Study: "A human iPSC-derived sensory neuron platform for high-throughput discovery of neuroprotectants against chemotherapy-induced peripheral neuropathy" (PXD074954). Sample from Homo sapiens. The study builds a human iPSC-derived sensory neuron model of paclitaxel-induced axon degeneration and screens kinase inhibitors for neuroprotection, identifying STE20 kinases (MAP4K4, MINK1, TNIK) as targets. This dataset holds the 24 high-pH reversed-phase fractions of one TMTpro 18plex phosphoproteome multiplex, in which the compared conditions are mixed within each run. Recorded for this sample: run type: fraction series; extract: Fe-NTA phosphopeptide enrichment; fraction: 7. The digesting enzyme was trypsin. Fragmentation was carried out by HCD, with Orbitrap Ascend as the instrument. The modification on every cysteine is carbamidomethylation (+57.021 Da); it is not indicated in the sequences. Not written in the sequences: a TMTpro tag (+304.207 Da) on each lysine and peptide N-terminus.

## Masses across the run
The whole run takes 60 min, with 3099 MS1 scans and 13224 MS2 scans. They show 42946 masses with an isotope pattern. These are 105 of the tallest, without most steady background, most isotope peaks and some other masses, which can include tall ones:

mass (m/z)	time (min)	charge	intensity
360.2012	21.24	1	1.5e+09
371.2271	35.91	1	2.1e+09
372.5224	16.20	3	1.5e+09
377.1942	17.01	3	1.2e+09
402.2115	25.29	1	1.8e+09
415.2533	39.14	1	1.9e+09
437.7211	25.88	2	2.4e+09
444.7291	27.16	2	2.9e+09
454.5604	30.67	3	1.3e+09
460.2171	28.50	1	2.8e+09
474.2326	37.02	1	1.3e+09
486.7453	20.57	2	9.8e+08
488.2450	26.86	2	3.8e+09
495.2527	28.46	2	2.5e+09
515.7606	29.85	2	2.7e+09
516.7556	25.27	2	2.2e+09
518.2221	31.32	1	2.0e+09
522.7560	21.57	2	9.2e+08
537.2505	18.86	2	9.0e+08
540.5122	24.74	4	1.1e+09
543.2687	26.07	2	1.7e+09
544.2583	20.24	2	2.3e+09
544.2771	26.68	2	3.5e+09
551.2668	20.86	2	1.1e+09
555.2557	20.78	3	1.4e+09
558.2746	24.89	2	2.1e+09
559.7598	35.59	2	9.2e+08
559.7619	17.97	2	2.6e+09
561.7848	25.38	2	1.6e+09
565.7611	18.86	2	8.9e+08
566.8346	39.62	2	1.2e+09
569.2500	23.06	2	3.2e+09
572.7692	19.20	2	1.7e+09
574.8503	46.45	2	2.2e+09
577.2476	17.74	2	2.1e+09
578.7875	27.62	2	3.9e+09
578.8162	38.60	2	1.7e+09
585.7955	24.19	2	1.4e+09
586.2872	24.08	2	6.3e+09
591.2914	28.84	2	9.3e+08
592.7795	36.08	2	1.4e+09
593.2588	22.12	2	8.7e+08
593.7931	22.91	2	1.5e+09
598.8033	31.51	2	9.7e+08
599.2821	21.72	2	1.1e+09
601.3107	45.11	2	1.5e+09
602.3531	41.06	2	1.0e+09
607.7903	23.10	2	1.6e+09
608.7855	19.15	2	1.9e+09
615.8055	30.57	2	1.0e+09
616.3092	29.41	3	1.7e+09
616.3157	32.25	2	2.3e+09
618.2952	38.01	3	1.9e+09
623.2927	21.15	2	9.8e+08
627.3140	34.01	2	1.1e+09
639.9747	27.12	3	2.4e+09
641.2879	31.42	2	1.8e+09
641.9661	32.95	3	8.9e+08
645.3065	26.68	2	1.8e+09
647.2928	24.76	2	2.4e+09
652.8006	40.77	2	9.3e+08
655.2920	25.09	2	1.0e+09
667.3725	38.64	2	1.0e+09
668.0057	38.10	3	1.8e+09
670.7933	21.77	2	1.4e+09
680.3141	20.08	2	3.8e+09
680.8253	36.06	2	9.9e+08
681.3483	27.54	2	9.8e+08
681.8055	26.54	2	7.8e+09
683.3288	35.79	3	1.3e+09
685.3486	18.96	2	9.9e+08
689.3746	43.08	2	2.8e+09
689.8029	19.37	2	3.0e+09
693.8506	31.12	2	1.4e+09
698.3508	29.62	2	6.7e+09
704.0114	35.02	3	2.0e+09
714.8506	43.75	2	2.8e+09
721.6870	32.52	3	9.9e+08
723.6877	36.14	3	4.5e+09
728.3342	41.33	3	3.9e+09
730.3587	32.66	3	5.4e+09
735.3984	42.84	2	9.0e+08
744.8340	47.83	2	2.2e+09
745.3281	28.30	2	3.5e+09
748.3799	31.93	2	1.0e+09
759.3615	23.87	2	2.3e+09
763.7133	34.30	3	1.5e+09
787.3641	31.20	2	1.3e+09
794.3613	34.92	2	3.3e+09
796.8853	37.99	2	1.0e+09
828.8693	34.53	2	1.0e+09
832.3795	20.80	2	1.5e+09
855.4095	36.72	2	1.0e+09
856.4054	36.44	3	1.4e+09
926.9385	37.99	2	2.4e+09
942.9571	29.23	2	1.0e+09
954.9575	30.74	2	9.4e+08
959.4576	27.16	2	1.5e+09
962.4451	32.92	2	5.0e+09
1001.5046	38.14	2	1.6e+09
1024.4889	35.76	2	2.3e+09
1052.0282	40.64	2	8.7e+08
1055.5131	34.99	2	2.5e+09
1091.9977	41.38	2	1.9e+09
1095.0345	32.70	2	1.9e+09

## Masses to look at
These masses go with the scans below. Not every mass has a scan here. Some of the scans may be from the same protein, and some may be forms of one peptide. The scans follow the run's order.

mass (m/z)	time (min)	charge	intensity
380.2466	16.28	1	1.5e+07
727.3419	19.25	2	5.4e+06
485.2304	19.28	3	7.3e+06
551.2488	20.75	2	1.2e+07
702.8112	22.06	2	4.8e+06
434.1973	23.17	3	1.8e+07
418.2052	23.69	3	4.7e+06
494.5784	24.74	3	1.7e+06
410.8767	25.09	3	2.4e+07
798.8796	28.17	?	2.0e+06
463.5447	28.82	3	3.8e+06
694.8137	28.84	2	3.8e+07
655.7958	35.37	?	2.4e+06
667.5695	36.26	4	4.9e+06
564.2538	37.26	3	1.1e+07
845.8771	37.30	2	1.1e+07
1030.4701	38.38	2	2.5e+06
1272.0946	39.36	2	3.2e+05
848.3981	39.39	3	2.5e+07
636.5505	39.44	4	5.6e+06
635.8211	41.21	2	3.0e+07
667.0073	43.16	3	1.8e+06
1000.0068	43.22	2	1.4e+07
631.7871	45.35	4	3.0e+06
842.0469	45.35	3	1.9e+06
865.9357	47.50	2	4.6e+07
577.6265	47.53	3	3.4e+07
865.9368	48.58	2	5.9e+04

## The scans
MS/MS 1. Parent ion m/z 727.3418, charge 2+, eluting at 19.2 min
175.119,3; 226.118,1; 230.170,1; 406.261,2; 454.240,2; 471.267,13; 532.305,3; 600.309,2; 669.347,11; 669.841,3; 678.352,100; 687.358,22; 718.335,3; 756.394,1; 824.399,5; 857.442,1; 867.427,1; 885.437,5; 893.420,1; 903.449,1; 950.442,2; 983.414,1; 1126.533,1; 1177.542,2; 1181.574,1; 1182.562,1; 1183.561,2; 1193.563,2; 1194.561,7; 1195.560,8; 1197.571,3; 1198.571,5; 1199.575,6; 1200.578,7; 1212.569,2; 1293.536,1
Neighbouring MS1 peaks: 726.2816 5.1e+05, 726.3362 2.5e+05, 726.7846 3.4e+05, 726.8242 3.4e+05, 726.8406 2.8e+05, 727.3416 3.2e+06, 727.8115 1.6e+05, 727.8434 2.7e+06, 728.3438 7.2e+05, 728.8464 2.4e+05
Fragment annotation:
y1 175.119
int(PQ) 226.118
b1 406.261
y4-NH3 454.240
y4 471.267
b3-H3PO4 532.305
y5 600.309
prec-H3PO4++ 678.352
prec-H2O++ 718.335
b5-H3PO4 756.394
y7 824.399
b6-H3PO4 885.437
y8-H3PO4 893.420
y9-H3PO4 950.442
b6 983.414
b9-H3PO4 1181.574
Top hit: TGS[+79.9663]HSEPQAR
Assignment confidence: 98%

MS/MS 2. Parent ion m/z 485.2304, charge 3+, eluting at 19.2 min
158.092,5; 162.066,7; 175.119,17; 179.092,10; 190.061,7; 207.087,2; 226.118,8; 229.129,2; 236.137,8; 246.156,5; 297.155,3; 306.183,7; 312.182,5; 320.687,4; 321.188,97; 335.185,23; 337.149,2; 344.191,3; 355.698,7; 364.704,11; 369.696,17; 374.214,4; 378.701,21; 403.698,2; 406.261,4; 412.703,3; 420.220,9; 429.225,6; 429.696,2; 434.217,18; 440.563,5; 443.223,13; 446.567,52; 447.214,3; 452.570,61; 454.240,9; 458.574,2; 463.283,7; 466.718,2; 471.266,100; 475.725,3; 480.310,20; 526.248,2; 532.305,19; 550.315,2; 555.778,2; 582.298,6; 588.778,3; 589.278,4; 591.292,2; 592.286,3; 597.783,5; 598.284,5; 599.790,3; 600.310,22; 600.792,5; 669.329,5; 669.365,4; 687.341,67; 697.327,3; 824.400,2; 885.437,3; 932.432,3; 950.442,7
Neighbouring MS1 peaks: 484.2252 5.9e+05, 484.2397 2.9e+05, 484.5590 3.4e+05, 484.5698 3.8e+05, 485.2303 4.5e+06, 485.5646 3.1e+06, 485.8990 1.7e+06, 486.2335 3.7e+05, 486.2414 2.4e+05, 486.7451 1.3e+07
Same neutral mass as scan 1, in a different charge state and at about the same time. Recurring here: scan 1's b1, y1, y4, y5 and y7.
Fragment annotation:
y1-NH3 158.092
y1 175.119
int(PQ) 226.118
y2-NH3 229.129
y4++ 236.137
y2 246.156
int(PQA) 297.155
b4-H3PO4++ 335.185
y3 374.214
b5-H3PO4++ 378.701
y7-H2O++ 403.698
b1 406.261
y7++ 412.703
b6-H3PO4++ 443.223
y8-H3PO4++ 447.214
prec-H3PO4+++ 452.570
y4-NH3 454.240
b2 463.283
y4 471.266
y9-H3PO4++ 475.725
b3-H3PO4 532.305
b8-H3PO4++ 555.778
y5-H2O 582.298
b9-H3PO4++ 591.292
y5 600.310
y6-H2O 669.329
b4-H3PO4 669.365
y6 687.341
y7 824.400
b6-H3PO4 885.437
y9-H3PO4 950.442
Top hit: TGS[+79.9663]HSEPQAR
Assignment confidence: 98%

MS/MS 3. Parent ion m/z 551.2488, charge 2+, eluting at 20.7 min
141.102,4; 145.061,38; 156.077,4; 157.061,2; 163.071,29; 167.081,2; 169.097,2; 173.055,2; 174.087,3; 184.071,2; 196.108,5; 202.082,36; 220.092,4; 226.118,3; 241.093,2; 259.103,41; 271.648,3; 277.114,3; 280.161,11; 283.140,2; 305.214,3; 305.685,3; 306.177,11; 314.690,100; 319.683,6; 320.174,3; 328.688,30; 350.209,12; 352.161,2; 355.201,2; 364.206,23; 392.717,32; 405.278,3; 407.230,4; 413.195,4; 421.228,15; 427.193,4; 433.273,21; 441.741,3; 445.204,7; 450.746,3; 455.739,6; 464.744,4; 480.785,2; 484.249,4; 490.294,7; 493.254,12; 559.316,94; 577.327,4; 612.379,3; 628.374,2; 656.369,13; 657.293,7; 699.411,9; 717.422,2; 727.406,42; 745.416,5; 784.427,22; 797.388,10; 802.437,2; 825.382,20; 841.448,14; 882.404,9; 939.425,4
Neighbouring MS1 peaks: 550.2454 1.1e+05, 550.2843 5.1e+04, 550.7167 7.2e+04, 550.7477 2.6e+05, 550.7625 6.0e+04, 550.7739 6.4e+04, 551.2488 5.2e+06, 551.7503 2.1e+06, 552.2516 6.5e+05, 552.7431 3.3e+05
Fragment annotation:
int(PA-CO) 141.102
y2-H2O 145.061
y2 163.071
int(PA) 169.097
y3-H2O 202.082
y3 220.092
int(PAG) 226.118
y4-H2O 259.103
y4 277.114
int(PAGG) 283.140
whole tag 305.214
a1 405.278
y6-H2O 427.193
b1 433.273
y6 445.204
b2 490.294
b3-H3PO4 559.316
b4-H3PO4 656.369
b3 657.293
b5-H3PO4 727.406
b6-H3PO4 784.427
a5 797.388
b5 825.382
b7-H3PO4 841.448
b6 882.404
b7 939.425
Top hit: QGS[+79.9663]PAGGSG
Assignment confidence: 99%

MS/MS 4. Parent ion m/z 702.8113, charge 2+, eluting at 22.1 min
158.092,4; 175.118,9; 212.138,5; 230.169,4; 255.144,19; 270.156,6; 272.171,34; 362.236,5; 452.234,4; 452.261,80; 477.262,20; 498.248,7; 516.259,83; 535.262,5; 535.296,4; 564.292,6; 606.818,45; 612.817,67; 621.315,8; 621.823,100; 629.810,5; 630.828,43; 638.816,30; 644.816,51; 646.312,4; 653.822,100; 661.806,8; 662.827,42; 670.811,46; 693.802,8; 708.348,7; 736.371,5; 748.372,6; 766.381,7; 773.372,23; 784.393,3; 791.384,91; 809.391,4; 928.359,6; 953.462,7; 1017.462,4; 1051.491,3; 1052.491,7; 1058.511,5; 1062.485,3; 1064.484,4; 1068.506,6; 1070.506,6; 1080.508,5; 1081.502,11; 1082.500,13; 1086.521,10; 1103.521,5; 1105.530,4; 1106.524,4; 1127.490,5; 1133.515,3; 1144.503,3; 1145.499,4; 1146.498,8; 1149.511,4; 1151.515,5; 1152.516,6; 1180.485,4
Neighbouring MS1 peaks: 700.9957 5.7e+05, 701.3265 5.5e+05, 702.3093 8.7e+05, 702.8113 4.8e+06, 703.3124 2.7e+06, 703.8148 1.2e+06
Fragment annotation:
y1-NH3 158.092
y1 175.118
y2-NH3 255.144
y2 272.171
b1 362.236
y4-CH4SO 452.261
b2 477.262
y4-H2O 498.248
y4 516.259
b3 564.292
b4 621.315
prec-H3PO4++ 653.822
prec-CH4SO++ 670.811
prec-H2O++ 693.802
b5 708.348
b6-H3PO4 791.384
y8 928.359
Top hit: GDSGST[+79.9663]PM[+15.9949]PR
Assignment confidence: 98%

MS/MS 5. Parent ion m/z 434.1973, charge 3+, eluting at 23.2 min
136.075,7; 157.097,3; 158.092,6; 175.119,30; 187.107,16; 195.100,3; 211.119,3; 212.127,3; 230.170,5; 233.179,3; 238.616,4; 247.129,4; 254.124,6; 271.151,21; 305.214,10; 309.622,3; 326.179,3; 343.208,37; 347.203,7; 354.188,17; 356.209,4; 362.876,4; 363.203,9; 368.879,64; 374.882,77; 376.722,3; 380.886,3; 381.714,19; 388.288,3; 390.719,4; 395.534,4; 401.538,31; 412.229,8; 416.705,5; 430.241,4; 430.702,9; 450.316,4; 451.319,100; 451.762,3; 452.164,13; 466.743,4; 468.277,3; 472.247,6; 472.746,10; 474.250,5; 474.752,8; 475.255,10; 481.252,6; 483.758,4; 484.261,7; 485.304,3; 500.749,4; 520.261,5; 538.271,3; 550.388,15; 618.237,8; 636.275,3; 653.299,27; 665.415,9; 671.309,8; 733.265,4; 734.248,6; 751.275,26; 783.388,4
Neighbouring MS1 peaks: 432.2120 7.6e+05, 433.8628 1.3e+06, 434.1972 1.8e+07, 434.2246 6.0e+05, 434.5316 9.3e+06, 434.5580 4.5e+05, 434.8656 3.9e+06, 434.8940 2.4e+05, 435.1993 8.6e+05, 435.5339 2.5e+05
Fragment annotation:
Y immonium 136.075
y1-NH3 158.092
y1 175.119
whole tag 305.214
y3-NH3 326.179
y3 343.208
b3-H3PO4++ 347.203
prec-H3PO4+++ 401.538
y4-H3PO4 412.229
b4-H3PO4++ 430.702
b1 468.277
Top hit: YS[+79.9663]RS[+79.9663]PAR
Assignment confidence: 98%

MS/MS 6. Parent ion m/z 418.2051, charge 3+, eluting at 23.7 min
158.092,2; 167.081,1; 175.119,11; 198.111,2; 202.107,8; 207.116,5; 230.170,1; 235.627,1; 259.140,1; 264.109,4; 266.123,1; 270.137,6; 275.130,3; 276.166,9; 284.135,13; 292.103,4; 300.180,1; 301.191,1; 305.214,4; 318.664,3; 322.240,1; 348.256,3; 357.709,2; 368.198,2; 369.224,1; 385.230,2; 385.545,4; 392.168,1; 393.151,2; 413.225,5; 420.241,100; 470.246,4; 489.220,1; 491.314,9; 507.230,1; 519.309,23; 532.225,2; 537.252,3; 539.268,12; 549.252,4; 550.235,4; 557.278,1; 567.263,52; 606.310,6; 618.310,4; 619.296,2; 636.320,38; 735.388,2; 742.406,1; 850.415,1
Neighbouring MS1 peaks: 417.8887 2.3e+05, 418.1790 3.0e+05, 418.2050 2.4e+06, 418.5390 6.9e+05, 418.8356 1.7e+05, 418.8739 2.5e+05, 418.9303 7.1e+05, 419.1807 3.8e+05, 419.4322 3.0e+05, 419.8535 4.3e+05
Fragment annotation:
y1-NH3 158.092
y1 175.119
y3-H2O++ 198.111
y3++ 207.116
y4++ 235.627
y2-NH3 259.140
y5-H3PO4++ 270.137
y2 276.166
whole tag 305.214
y6-H3PO4++ 318.664
y7-H3PO4++ 368.198
prec-H3PO4+++ 385.545
y3 413.225
b1 420.241
y4 470.246
b6++ 489.220
a2 491.314
b2 519.309
y5-H3PO4 539.268
y6-H3PO4 636.320
y7-H3PO4 735.388
b5-H3PO4 742.406
Top hit: DVPS[+79.9663]GHTR
Assignment confidence: 99%

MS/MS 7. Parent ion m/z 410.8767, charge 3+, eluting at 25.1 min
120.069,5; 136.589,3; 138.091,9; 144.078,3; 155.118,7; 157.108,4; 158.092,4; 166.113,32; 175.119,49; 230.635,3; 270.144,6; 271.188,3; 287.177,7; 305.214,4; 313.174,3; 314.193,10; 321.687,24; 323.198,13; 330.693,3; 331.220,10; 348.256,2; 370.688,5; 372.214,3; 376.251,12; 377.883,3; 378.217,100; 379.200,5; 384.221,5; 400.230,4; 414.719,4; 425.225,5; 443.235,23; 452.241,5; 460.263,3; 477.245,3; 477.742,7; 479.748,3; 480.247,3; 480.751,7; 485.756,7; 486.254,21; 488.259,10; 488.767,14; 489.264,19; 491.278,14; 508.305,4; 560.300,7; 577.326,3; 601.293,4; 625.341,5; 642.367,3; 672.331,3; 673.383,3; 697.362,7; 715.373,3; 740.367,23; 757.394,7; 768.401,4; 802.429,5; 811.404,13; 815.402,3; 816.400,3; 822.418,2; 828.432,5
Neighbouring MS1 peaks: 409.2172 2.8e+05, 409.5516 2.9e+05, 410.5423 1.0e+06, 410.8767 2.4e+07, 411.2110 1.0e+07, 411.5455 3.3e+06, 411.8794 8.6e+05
Fragment annotation:
y1-H2O 157.108
y1-NH3 158.092
y2++ 166.113
y1 175.119
y3++ 230.635
y4++ 287.177
whole tag 305.214
y2-NH3 314.193
y5-H3PO4++ 321.687
y2 331.220
a1 348.256
b1 376.251
prec-H3PO4+++ 378.217
y6-H3PO4++ 379.200
y3-NH3 443.235
y3 460.263
b2 491.278
b3-H3PO4 560.300
y5-H3PO4 642.367
b4-H3PO4 673.383
y6-H3PO4 757.394
b5-H3PO4 802.429
Top hit: ADS[+79.9663]IERR
Assignment confidence: 99%

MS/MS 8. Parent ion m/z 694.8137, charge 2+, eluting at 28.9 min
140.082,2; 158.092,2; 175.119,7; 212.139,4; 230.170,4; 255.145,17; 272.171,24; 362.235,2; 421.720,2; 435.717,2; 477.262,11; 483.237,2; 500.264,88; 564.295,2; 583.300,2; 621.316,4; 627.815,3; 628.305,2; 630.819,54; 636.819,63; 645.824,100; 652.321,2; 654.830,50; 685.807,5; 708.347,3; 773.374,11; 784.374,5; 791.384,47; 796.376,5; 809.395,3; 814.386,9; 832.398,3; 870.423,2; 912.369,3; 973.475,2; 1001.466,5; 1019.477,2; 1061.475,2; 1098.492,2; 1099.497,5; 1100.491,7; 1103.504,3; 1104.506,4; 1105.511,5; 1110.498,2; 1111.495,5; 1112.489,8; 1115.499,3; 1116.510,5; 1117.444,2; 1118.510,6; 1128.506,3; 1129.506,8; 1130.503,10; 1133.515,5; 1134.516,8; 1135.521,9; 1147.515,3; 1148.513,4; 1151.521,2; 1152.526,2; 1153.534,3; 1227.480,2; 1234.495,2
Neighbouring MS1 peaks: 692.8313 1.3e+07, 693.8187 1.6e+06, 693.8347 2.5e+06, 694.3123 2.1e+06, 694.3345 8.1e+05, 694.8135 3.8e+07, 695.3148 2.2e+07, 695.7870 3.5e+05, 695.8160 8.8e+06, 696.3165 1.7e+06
Relative to scan 4, the neutral mass is about 16.00 Da lighter. Shared peaks include scan 4's b1, b2, b3, b4, b5, y1 and y2. Moved by the same mass: scan 4's y4 to 500.264, y8 to 912.369.
Fragment annotation:
y1-NH3 158.092
y1 175.119
y2-NH3 255.145
y2 272.171
b1 362.235
b2 477.262
y4-NH3 483.237
y4 500.264
b3 564.295
y5-H3PO4 583.300
b4 621.316
prec-H3PO4++ 645.824
prec-H2O++ 685.807
b5 708.347
b6-H3PO4 791.384
y8-H3PO4 814.386
y8 912.369
b8-H3PO4 1019.477
b8 1117.444
Top hit: GDSGST[+79.9663]PMPR
Assignment confidence: 99%

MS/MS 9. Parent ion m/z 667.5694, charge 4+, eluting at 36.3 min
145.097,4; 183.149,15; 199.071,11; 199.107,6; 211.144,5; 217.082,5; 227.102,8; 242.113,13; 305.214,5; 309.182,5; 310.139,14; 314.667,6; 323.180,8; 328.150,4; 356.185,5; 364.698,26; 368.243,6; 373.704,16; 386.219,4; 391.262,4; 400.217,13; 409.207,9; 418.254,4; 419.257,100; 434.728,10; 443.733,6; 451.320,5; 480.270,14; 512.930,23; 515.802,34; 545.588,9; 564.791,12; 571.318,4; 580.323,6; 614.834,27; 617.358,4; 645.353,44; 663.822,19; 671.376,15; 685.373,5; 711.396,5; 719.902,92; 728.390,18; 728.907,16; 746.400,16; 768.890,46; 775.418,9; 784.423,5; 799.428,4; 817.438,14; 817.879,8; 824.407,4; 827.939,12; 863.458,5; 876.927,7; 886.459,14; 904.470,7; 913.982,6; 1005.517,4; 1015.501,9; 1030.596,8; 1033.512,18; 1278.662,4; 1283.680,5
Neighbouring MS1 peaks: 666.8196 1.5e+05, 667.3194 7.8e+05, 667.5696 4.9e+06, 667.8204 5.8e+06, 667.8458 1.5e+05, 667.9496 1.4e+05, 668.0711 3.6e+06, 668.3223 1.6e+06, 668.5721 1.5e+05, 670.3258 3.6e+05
Fragment annotation:
int(PL-CO) 183.149
int(SE-H2O) 199.071
int(PE-CO) 199.107
int(PL) 211.144
int(SE) 217.082
int(PE) 227.102
whole tag 305.214
int(PET-H2O) 310.139
int(PET) 328.150
y3++ 368.243
a1 391.262
b1 419.257
y1 451.320
y6-H3PO4++ 515.802
y10+++ 545.588
y6++ 564.791
y7-H3PO4++ 580.323
a3 617.358
b3 645.353
y8-H3PO4++ 663.822
b4-H2O 728.390
b4 746.400
y10-H3PO4++ 768.890
b5-H2O 799.428
b5 817.438
y10++ 817.879
y12-H3PO4++ 876.927
b6-H2O 886.459
b6 904.470
a7 1005.517
b7-H2O 1015.501
y6-H3PO4 1030.596
b7 1033.512
Top hit: NPETASEPLS[+79.9663]EPES[+79.9663]QRK
Assignment confidence: 99%

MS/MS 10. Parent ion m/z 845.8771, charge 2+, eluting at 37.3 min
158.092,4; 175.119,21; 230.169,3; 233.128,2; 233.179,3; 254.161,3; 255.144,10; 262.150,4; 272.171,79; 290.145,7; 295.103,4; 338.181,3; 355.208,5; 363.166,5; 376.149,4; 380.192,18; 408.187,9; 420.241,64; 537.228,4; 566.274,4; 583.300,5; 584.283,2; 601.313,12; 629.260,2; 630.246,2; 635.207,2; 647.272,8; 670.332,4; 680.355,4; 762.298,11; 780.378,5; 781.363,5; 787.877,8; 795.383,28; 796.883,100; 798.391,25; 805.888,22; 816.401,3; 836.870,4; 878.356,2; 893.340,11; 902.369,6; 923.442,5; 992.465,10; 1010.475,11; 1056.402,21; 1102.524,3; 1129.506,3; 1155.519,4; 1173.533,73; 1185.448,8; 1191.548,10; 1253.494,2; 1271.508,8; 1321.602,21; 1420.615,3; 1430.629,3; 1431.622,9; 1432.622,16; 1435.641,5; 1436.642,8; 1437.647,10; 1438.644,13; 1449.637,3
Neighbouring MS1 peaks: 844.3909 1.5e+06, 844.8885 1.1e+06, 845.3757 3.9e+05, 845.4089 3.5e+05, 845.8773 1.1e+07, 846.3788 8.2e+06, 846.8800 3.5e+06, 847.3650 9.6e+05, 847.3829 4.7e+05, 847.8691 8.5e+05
Fragment annotation:
y1-NH3 158.092
y1 175.119
y2-H2O 254.161
y2-NH3 255.144
y2 272.171
y3-H3PO4 355.208
y6-NH3++ 376.149
b1 420.241
y5-H3PO4 583.300
y6-H3PO4 670.332
b3 680.355
b4 795.383
prec-H3PO4++ 796.883
y7-H3PO4 798.391
prec-H2O++ 836.870
y7-H2O 878.356
b5 923.442
b6-H2O 992.465
b6 1010.475
y10-H3PO4 1173.533
y10-H2O 1253.494
y10 1271.508
b9-H3PO4 1321.602
Top hit: DPYDQSPMT[+79.9663]PR
Assignment confidence: 85%
Other contenders: DPYDQS[+79.9663]PMTPR (10%)

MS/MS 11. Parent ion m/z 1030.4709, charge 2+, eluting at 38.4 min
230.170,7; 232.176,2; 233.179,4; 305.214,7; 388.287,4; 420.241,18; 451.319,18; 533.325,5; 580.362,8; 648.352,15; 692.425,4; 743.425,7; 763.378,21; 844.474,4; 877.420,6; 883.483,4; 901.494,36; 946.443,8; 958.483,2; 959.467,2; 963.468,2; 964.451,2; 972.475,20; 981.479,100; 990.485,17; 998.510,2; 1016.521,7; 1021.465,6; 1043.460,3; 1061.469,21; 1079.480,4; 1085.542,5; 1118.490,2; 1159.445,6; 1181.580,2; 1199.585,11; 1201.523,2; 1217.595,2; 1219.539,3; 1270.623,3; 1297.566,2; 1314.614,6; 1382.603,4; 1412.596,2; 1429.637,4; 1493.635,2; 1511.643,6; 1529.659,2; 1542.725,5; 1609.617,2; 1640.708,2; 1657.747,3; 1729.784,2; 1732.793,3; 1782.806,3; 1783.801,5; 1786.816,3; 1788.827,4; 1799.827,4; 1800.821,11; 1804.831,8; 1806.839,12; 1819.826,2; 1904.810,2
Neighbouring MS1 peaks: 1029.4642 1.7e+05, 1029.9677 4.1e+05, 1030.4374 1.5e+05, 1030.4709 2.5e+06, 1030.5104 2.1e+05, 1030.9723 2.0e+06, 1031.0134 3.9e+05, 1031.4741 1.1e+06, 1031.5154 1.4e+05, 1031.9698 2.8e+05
Fragment annotation:
whole tag 305.214
b1 420.241
y1 451.319
b2 533.325
y2 580.362
b3 648.352
y3 743.425
b4 763.378
b5 877.420
y5-H3PO4 883.483
b6-H2O 946.443
b6 964.451
y6-H3PO4 998.510
prec-H2O++ 1021.465
b7-H2O 1061.469
b7 1079.480
y7-H3PO4 1085.542
b8-H2O 1118.490
y8-H3PO4 1199.585
b9-H3PO4 1219.539
y8 1297.566
y9-H3PO4 1314.614
b10-H3PO4 1382.603
y9 1412.596
y10-H3PO4 1429.637
b11-H3PO4 1511.643
y11-H3PO4 1542.725
b11 1609.617
y11 1640.708
Top hit: DIDDNSN[+0.9840]GT[+79.9663]YEK
Assignment confidence: 90%

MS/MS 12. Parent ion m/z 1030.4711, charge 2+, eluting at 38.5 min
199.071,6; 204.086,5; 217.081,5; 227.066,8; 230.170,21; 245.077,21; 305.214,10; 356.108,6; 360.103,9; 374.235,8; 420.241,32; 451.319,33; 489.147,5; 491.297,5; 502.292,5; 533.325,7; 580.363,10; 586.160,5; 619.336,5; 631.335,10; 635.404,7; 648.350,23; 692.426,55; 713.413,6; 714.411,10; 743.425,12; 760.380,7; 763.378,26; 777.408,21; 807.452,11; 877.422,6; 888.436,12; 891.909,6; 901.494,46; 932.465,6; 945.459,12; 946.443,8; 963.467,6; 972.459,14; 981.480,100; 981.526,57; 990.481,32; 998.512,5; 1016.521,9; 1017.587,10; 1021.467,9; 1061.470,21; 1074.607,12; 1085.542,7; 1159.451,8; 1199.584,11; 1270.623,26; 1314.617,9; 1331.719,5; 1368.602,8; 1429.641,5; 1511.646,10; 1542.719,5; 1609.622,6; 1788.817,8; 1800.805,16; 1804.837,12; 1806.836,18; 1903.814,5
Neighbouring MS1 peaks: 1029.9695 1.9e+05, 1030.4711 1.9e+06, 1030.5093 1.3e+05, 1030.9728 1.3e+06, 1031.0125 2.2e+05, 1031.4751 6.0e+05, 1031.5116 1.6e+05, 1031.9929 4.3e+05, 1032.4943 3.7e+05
Same precursor as scan 11 and at about the same time. A modification may sit on another residue here, which would move the fragments between the two sites. The peaks in common include that scan's b2, b3, b4, b5, b11, y1, y2 and y3.
Fragment annotation:
whole tag 305.214
b1 420.241
y1 451.319
b2 533.325
y2 580.363
b3 648.350
y3 743.425
b4 763.378
b5 877.422
y5 901.494
b6-H3PO4 946.443
prec-H3PO4++ 981.480
y6-H2O 998.512
y6 1016.521
prec-H2O++ 1021.467
b7-H3PO4 1061.470
y7-H3PO4 1085.542
b7 1159.451
y8-H3PO4 1199.584
y9-H3PO4 1314.617
y10-H3PO4 1429.641
b11-H3PO4 1511.646
y11-H3PO4 1542.719
b11 1609.622
Top hit: DIDDNS[+79.9663]N[+0.9840]GTYEK
Assignment confidence: 90%

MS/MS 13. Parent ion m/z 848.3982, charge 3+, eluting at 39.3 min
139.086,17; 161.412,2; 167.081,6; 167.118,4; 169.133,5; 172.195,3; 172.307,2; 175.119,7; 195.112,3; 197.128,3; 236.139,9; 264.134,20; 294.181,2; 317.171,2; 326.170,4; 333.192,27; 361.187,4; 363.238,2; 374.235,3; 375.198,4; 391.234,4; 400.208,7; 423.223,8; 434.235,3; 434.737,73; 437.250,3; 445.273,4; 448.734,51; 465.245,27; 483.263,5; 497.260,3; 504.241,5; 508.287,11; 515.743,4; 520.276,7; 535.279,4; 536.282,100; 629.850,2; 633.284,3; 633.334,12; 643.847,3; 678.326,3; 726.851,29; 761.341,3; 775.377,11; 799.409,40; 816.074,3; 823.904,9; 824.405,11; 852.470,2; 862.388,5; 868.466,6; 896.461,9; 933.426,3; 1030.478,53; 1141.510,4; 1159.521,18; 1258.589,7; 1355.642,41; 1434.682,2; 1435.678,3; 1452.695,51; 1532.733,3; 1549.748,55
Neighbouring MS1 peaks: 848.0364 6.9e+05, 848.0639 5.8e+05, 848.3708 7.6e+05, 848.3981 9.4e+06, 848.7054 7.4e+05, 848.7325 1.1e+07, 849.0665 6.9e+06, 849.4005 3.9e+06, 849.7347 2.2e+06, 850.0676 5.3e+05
Fragment annotation:
int(PP-CO) 167.118
int(PV-CO) 169.133
y1 175.119
int(PP) 195.112
int(PV) 197.128
int(PPV) 294.181
int(PVE) 326.170
y3 375.198
int(PPPV) 391.234
int(PPVE) 423.223
a1 437.250
b1 465.245
y4 504.241
a2 508.287
y9++ 515.743
int(PPPVE) 520.276
b2 536.282
y5 633.284
b3 633.334
y12++ 678.326
y13++ 726.851
y6 761.341
y14++ 775.377
b5-H3PO4 799.409
y15++ 823.904
y15++ isotope 824.405
y7 862.388
b6-H3PO4 896.461
y8 933.426
y9 1030.478
y10-H2O 1141.510
y10 1159.521
y11 1258.589
y12 1355.642
y13-H2O 1434.682
y13-NH3 1435.678
y13 1452.695
y14-NH3 1532.733
y14 1549.748
Top hit: CAPPS[+79.9663]PPPPVEPATQEEAER
Assignment confidence: 99%

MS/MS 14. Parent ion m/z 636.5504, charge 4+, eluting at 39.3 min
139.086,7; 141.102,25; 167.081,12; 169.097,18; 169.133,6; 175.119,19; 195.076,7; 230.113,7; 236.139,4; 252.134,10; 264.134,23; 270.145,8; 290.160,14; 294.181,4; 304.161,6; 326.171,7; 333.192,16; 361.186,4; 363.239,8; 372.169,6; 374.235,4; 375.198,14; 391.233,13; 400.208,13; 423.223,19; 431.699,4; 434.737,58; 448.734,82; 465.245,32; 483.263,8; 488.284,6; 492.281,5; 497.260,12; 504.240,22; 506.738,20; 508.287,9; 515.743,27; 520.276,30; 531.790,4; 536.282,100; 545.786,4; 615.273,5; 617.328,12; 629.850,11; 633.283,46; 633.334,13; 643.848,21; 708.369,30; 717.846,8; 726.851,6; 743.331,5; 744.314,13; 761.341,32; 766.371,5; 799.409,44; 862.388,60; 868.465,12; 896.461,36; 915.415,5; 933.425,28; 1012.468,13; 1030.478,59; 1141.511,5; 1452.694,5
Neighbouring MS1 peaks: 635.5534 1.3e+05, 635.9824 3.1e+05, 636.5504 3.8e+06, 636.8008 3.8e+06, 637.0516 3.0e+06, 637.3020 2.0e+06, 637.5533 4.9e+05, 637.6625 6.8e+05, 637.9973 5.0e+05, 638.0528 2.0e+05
Same neutral mass as scan 13, in a different charge state and at about the same time. Recurring here: scan 13's y5, y6, y7, y8, y9, y9++, y13 and y13++.
Fragment annotation:
int(AP-CO) 141.102
int(AP) 169.097
y1 175.119
int(TQ) 230.113
int(PAT-H2O) 252.134
int(PAT) 270.145
int(PPV) 294.181
y2 304.161
int(PVE) 326.171
y6-H2O++ 372.169
y3 375.198
int(PPPV) 391.233
int(PPVE) 423.223
y7++ 431.699
b1 465.245
int(PPPPV) 488.284
y4 504.240
y9-H2O++ 506.738
a2 508.287
y9++ 515.743
int(PPPVE) 520.276
b2 536.282
y5-H2O 615.273
int(PPPPVE) 617.328
y5 633.283
b3 633.334
y13-H2O++ 717.846
y13++ 726.851
y6-H2O 743.331
y6-NH3 744.314
y6 761.341
y14-H2O++ 766.371
b5-H3PO4 799.409
y7 862.388
b6-H3PO4 896.461
y8-H2O 915.415
y8 933.425
y9-H2O 1012.468
y9 1030.478
y10-H2O 1141.511
y13 1452.694
Top hit: CAPPS[+79.9663]PPPPVEPATQEEAER
Assignment confidence: 99%

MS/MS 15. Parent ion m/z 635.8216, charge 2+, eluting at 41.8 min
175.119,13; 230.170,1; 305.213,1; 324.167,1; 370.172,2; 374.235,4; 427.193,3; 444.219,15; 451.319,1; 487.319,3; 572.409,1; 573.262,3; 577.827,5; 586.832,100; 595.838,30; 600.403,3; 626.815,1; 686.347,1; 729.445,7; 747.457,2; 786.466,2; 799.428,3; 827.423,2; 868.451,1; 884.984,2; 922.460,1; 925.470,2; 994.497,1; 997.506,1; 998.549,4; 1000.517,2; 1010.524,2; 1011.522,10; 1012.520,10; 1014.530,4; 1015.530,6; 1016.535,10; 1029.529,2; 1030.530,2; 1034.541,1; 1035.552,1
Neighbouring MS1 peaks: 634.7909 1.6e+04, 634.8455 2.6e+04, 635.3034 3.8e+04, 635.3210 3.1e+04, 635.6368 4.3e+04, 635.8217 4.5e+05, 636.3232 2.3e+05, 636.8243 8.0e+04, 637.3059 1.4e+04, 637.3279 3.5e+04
Fragment annotation:
y1 175.119
whole tag 305.213
y3-NH3 370.172
y4-NH3 427.193
y4 444.219
b2-H3PO4 487.319
y5 573.262
prec-H3PO4++ 586.832
b3-H3PO4 600.403
prec-H2O++ 626.815
y6 686.347
b4-H3PO4 729.445
b5-H3PO4 786.466
y7 799.428
b4 827.423
b7-H3PO4 998.549
Top hit: S[+79.9663]LIEGPDR
Assignment confidence: 99%

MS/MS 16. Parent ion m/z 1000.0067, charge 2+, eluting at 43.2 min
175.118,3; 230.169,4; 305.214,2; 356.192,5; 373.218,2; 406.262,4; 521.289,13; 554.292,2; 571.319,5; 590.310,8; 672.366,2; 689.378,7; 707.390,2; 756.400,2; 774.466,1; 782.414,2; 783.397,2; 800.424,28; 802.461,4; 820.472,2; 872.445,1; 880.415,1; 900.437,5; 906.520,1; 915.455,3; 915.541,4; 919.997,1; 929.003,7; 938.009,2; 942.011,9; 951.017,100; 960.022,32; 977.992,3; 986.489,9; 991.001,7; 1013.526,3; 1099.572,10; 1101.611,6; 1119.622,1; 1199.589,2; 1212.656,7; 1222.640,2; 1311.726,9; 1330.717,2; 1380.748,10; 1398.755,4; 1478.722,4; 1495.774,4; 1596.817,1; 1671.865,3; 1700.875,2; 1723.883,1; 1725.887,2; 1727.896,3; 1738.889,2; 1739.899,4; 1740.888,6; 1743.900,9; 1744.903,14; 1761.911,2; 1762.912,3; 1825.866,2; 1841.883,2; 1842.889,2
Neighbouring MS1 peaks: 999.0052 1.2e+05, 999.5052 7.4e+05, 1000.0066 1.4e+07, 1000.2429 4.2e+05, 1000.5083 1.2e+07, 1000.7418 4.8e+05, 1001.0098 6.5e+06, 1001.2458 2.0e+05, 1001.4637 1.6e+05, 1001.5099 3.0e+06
Fragment annotation:
y1 175.118
whole tag 305.214
y3-NH3 356.192
y3 373.218
b1 406.262
b2 521.289
y5-NH3 554.292
y5 571.319
b3-H3PO4 590.310
y6 672.366
b4-H3PO4 689.378
y7-H2O 782.414
y7-NH3 783.397
y7 800.424
b5-H3PO4 802.461
a5 872.445
b5 900.437
y8 915.455
b6-H3PO4 915.541
prec-H3PO4++ 951.017
y9 986.489
prec-H2O++ 991.001
b6 1013.526
y10 1099.572
b8-H3PO4 1101.611
b8 1199.589
y11 1212.656
y12 1311.726
b10-H3PO4 1330.717
y13-H3PO4 1380.748
y13 1478.722
y14-H3PO4 1495.774
Top hit: TDS[+79.9663]VIIADQTPTPTR
Assignment confidence: 99%

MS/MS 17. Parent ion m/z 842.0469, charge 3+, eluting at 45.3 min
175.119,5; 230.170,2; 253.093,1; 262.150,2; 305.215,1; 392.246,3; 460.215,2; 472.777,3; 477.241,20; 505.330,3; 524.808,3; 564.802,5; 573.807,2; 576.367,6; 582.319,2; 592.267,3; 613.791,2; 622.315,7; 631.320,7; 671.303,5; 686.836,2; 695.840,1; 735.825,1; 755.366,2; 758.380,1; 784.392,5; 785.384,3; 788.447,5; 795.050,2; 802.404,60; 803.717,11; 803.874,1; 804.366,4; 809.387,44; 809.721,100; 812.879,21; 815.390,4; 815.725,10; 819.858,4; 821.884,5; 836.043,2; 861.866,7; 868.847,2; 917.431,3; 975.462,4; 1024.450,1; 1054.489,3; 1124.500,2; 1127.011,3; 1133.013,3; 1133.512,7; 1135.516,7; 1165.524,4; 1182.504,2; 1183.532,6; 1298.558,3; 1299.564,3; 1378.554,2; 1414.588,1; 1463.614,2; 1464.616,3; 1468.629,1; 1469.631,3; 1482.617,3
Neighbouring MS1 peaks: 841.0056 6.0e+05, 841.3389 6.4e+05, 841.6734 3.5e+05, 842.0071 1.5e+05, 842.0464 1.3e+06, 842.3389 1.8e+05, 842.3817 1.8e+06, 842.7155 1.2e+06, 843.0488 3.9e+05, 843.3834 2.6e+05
Fragment annotation:
y1 175.119
int(HD) 253.093
y2 262.150
whole tag 305.215
b1 392.246
y4-NH3 460.215
b6++ 472.777
y4 477.241
b2 505.330
b8-H3PO4++ 564.802
b3 576.367
y5 592.267
b8++ 613.791
b9-H3PO4++ 622.315
b9++ 671.303
b10-H3PO4++ 686.836
b10++ 735.825
b11-H3PO4++ 755.366
y7-H2O 784.392
y7-NH3 785.384
b5 788.447
y7 802.404
prec-H3PO4+++ 809.387
prec-H3PO4+++ isotope 809.721
b12-H3PO4++ 812.879
y14-H3PO4++ 819.858
prec-H2O+++ 836.043
b12++ 861.866
y14++ 868.847
y8 917.431
b15-H3PO4++ 975.462
b15++ 1024.450
y9 1054.489
y10-H2O 1165.524
y10 1183.532
y11 1298.558
y11 isotope 1299.564
y13-H3PO4 1482.617
Top hit: SLAPDRS[+79.9663]DDEHDPLDNTSR
Assignment confidence: 99%

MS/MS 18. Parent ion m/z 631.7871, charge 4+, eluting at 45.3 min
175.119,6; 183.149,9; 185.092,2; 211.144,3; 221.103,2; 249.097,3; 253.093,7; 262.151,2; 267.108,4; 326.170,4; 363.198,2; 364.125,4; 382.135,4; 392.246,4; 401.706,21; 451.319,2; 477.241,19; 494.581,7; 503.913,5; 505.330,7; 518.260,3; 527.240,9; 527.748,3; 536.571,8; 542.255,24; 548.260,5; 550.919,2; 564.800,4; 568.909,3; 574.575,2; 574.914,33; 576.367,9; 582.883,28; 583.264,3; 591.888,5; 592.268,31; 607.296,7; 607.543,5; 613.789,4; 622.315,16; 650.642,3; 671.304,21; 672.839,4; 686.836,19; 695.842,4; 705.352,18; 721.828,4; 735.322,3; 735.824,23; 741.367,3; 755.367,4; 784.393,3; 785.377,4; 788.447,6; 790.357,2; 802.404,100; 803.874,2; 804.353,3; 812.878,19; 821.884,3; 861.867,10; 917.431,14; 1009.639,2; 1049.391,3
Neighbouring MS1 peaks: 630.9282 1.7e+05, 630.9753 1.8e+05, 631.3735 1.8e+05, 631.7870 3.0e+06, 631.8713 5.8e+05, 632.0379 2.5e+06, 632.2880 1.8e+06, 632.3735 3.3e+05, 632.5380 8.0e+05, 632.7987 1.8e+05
The same neutral mass as scan 17, in a different charge state and at about the same time. Recurring here: scan 17's b10++, b12++, y1, y2, y4, y5, y7 and y8.
Fragment annotation:
y1 175.119
int(PL-CO) 183.149
int(PL) 211.144
int(EH-H2O) 249.097
int(HD) 253.093
y2 262.151
int(EH) 267.108
int(DPL) 326.170
y3 363.198
int(DEH-H2O) 364.125
int(DEH) 382.135
b1 392.246
y7++ 401.706
y4 477.241
b2 505.330
y9++ 527.748
b11+++ 536.571
b8-H3PO4++ 564.800
b12+++ 574.914
b3 576.367
y10-H2O++ 583.264
y5 592.268
prec-H3PO4++++ 607.296
prec-H3PO4++++ isotope 607.543
b8++ 613.789
b9-H3PO4++ 622.315
b9++ 671.304
b10-H3PO4++ 686.836
y6 705.352
b10++ 735.824
b11-H3PO4++ 755.367
y7-H2O 784.393
y7-NH3 785.377
b5 788.447
y7 802.404
b11++ 804.353
b12-H3PO4++ 812.878
b12++ 861.867
y8 917.431
Top hit: SLAPDRS[+79.9663]DDEHDPLDNTSR
Assignment confidence: 99%

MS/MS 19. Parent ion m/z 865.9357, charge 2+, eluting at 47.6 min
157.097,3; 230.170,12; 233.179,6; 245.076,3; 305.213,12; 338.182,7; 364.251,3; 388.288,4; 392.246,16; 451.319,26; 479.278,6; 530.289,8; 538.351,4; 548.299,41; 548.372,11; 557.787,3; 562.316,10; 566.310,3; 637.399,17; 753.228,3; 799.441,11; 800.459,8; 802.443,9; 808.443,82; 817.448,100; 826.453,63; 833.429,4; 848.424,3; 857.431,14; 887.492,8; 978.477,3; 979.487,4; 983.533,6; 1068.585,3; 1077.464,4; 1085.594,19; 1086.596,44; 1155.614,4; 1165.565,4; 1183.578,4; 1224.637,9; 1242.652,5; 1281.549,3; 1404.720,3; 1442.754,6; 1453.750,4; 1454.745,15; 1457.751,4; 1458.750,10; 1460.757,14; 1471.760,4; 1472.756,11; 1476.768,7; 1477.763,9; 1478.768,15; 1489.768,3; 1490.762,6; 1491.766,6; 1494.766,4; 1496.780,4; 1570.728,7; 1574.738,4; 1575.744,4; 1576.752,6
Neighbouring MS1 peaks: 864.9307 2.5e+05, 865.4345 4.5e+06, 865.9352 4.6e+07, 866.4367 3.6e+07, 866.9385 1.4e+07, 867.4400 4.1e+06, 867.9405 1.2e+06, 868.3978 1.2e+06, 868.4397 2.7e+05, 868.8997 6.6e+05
Fragment annotation:
whole tag 305.213
a1 364.251
b1 392.246
y1 451.319
b2 479.278
b3-H3PO4 548.299
y2 637.399
y3 800.459
b6-H3PO4 833.429
y4 887.492
y6 1085.594
Top hit: SSS[+79.9663]PTSYWK
Assignment confidence: 95%

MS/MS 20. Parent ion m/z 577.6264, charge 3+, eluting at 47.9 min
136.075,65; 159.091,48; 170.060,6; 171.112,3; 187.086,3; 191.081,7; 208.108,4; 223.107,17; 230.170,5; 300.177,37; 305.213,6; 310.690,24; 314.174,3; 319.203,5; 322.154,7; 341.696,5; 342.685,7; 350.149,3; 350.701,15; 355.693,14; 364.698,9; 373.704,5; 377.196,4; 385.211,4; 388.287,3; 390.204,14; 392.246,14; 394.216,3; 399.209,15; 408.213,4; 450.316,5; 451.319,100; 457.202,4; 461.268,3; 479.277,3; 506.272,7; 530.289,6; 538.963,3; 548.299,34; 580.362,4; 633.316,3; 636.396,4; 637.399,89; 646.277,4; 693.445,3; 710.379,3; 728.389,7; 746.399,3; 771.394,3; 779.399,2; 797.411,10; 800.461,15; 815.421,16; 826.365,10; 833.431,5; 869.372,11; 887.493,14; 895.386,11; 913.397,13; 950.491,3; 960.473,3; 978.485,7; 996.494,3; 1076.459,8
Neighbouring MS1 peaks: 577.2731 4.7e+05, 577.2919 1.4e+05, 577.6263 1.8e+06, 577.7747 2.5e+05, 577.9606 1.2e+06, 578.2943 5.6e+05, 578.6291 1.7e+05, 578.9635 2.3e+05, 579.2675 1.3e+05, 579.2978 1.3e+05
The same neutral mass as scan 19, in a different charge state and at about the same time. Shared peaks include that scan's b1, b2, y1, y2, y3 and y4.
Fragment annotation:
Y immonium 136.075
W immonium 159.091
whole tag 305.213
y2-NH3++ 310.690
y2++ 319.203
int(YW-CO) 322.154
int(YW) 350.149
b1 392.246
y1 451.319
b2-H2O 461.268
b2 479.277
b3-H3PO4 548.299
y2 637.399
b3 646.277
b5-H3PO4 746.399
y3 800.461
b5-H2O 826.365
b6-H3PO4 833.431
y4 887.493
b6-H2O 913.397
b7-H3PO4 996.494
b7-H2O 1076.459
Top hit: SSS[+79.9663]PTSYWK
Assignment confidence: 95%

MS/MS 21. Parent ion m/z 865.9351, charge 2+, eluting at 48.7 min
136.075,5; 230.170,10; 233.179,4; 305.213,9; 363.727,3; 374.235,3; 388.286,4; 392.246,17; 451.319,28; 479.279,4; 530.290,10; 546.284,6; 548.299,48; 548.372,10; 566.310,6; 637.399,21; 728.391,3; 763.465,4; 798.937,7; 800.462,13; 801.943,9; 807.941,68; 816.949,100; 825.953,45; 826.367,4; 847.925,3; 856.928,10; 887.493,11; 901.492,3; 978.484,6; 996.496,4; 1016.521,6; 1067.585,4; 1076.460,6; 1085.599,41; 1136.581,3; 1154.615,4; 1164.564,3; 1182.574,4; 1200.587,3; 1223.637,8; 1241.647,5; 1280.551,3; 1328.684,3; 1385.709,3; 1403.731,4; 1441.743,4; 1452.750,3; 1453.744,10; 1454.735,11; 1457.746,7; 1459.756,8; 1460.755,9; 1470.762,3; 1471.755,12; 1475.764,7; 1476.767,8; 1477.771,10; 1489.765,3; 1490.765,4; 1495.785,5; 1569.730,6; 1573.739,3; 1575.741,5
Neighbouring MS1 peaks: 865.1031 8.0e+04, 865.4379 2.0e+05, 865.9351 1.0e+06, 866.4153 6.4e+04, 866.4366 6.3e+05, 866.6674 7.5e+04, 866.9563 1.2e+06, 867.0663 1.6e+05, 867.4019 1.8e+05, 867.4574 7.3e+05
Same precursor as scan 19. The peaks in common include that scan's b1, b2, y1, y2, y3, y4 and y6.
Fragment annotation:
Y immonium 136.075
whole tag 305.213
b1 392.246
y1 451.319
b2 479.279
b3-H3PO4 548.299
y2 637.399
y3 800.462
prec-H3PO4++ 816.949
b5-H2O 826.367
prec-H2O++ 856.928
y4 887.493
b7-H3PO4 996.496
y6-H2O 1067.585
b7-H2O 1076.460
y6 1085.599
y7-H3PO4 1154.615
b8-H3PO4 1182.574
y8-H3PO4 1241.647
b8 1280.551
Top hit: SSS[+79.9663]PTSYWK
Assignment confidence: 95%

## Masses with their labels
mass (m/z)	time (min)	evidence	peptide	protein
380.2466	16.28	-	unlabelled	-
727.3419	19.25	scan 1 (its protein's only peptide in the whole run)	TGS[+79.9663]HSEPQAR	FAM120A (rests on one peptide)
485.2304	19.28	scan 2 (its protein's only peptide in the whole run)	TGS[+79.9663]HSEPQAR	FAM120A (rests on one peptide)
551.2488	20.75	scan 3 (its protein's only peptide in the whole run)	QGS[+79.9663]PAGGSG	NFKBIB (rests on one peptide)
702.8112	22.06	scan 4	GDSGST[+79.9663]PM[+15.9949]PR	MIGA2
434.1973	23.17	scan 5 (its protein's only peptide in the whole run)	YS[+79.9663]RS[+79.9663]PAR	CLASRP (rests on one peptide)
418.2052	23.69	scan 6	DVPS[+79.9663]GHTR	PCNT
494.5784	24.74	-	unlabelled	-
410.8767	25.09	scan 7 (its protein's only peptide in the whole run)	ADS[+79.9663]IERR	SPTBN2 (rests on one peptide)
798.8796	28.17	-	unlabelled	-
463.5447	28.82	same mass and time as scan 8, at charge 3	GDSGST[+79.9663]PMPR	MIGA2
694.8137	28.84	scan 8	GDSGST[+79.9663]PMPR	MIGA2
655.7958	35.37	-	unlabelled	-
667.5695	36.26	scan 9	NPETASEPLS[+79.9663]EPES[+79.9663]QRK	MIGA2
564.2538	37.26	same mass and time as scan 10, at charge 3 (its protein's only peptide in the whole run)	DPYDQSPMT[+79.9663]PR (site uncertain)	KMT2C (rests on one peptide)
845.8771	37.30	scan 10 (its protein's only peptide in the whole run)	DPYDQSPMT[+79.9663]PR (site uncertain)	KMT2C (rests on one peptide)
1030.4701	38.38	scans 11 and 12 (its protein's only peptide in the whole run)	DIDDNSN[+0.9840]GT[+79.9663]YEK	KMT2C (rests on one peptide)
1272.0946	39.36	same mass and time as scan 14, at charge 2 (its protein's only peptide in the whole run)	CAPPS[+79.9663]PPPPVEPATQEEAER	CCSAP (rests on one peptide)
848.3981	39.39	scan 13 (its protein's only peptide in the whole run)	CAPPS[+79.9663]PPPPVEPATQEEAER	CCSAP (rests on one peptide)
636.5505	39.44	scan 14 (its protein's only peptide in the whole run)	CAPPS[+79.9663]PPPPVEPATQEEAER	CCSAP (rests on one peptide)
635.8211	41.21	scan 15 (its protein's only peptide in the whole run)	S[+79.9663]LIEGPDR	MAST2 (rests on one peptide)
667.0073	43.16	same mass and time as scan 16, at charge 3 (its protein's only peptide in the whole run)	TDS[+79.9663]VIIADQTPTPTR	ATF7 (rests on one peptide)
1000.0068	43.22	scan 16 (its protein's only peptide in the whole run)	TDS[+79.9663]VIIADQTPTPTR	ATF7 (rests on one peptide)
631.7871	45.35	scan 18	SLAPDRS[+79.9663]DDEHDPLDNTSR	MYO18A
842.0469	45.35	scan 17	SLAPDRS[+79.9663]DDEHDPLDNTSR	MYO18A
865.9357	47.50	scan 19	SSS[+79.9663]PTSYWK	MYO18A
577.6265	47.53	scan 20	SSS[+79.9663]PTSYWK	MYO18A
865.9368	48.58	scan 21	SSS[+79.9663]PTSYWK	MYO18A

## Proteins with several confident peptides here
- Scans 4, 8 and 9: 2 peptides of Mitoguardin 2 (MIGA2, Q7L4E1). These scans cover residues 201-210 and 215-231 of its 593 residues.
- Scans 10, 11 and 12: 2 peptides of Histone-lysine N-methyltransferase 2C (KMT2C, Q8NEZ4). These scans cover residues 172-183 and 2297-2307 of its 4911 residues.
- Scans 17, 18, 19, 20 and 21: 2 peptides of Unconventional myosin-XVIIIa (MYO18A, Q92614). These scans cover residues 2005-2032 of its 2054 residues.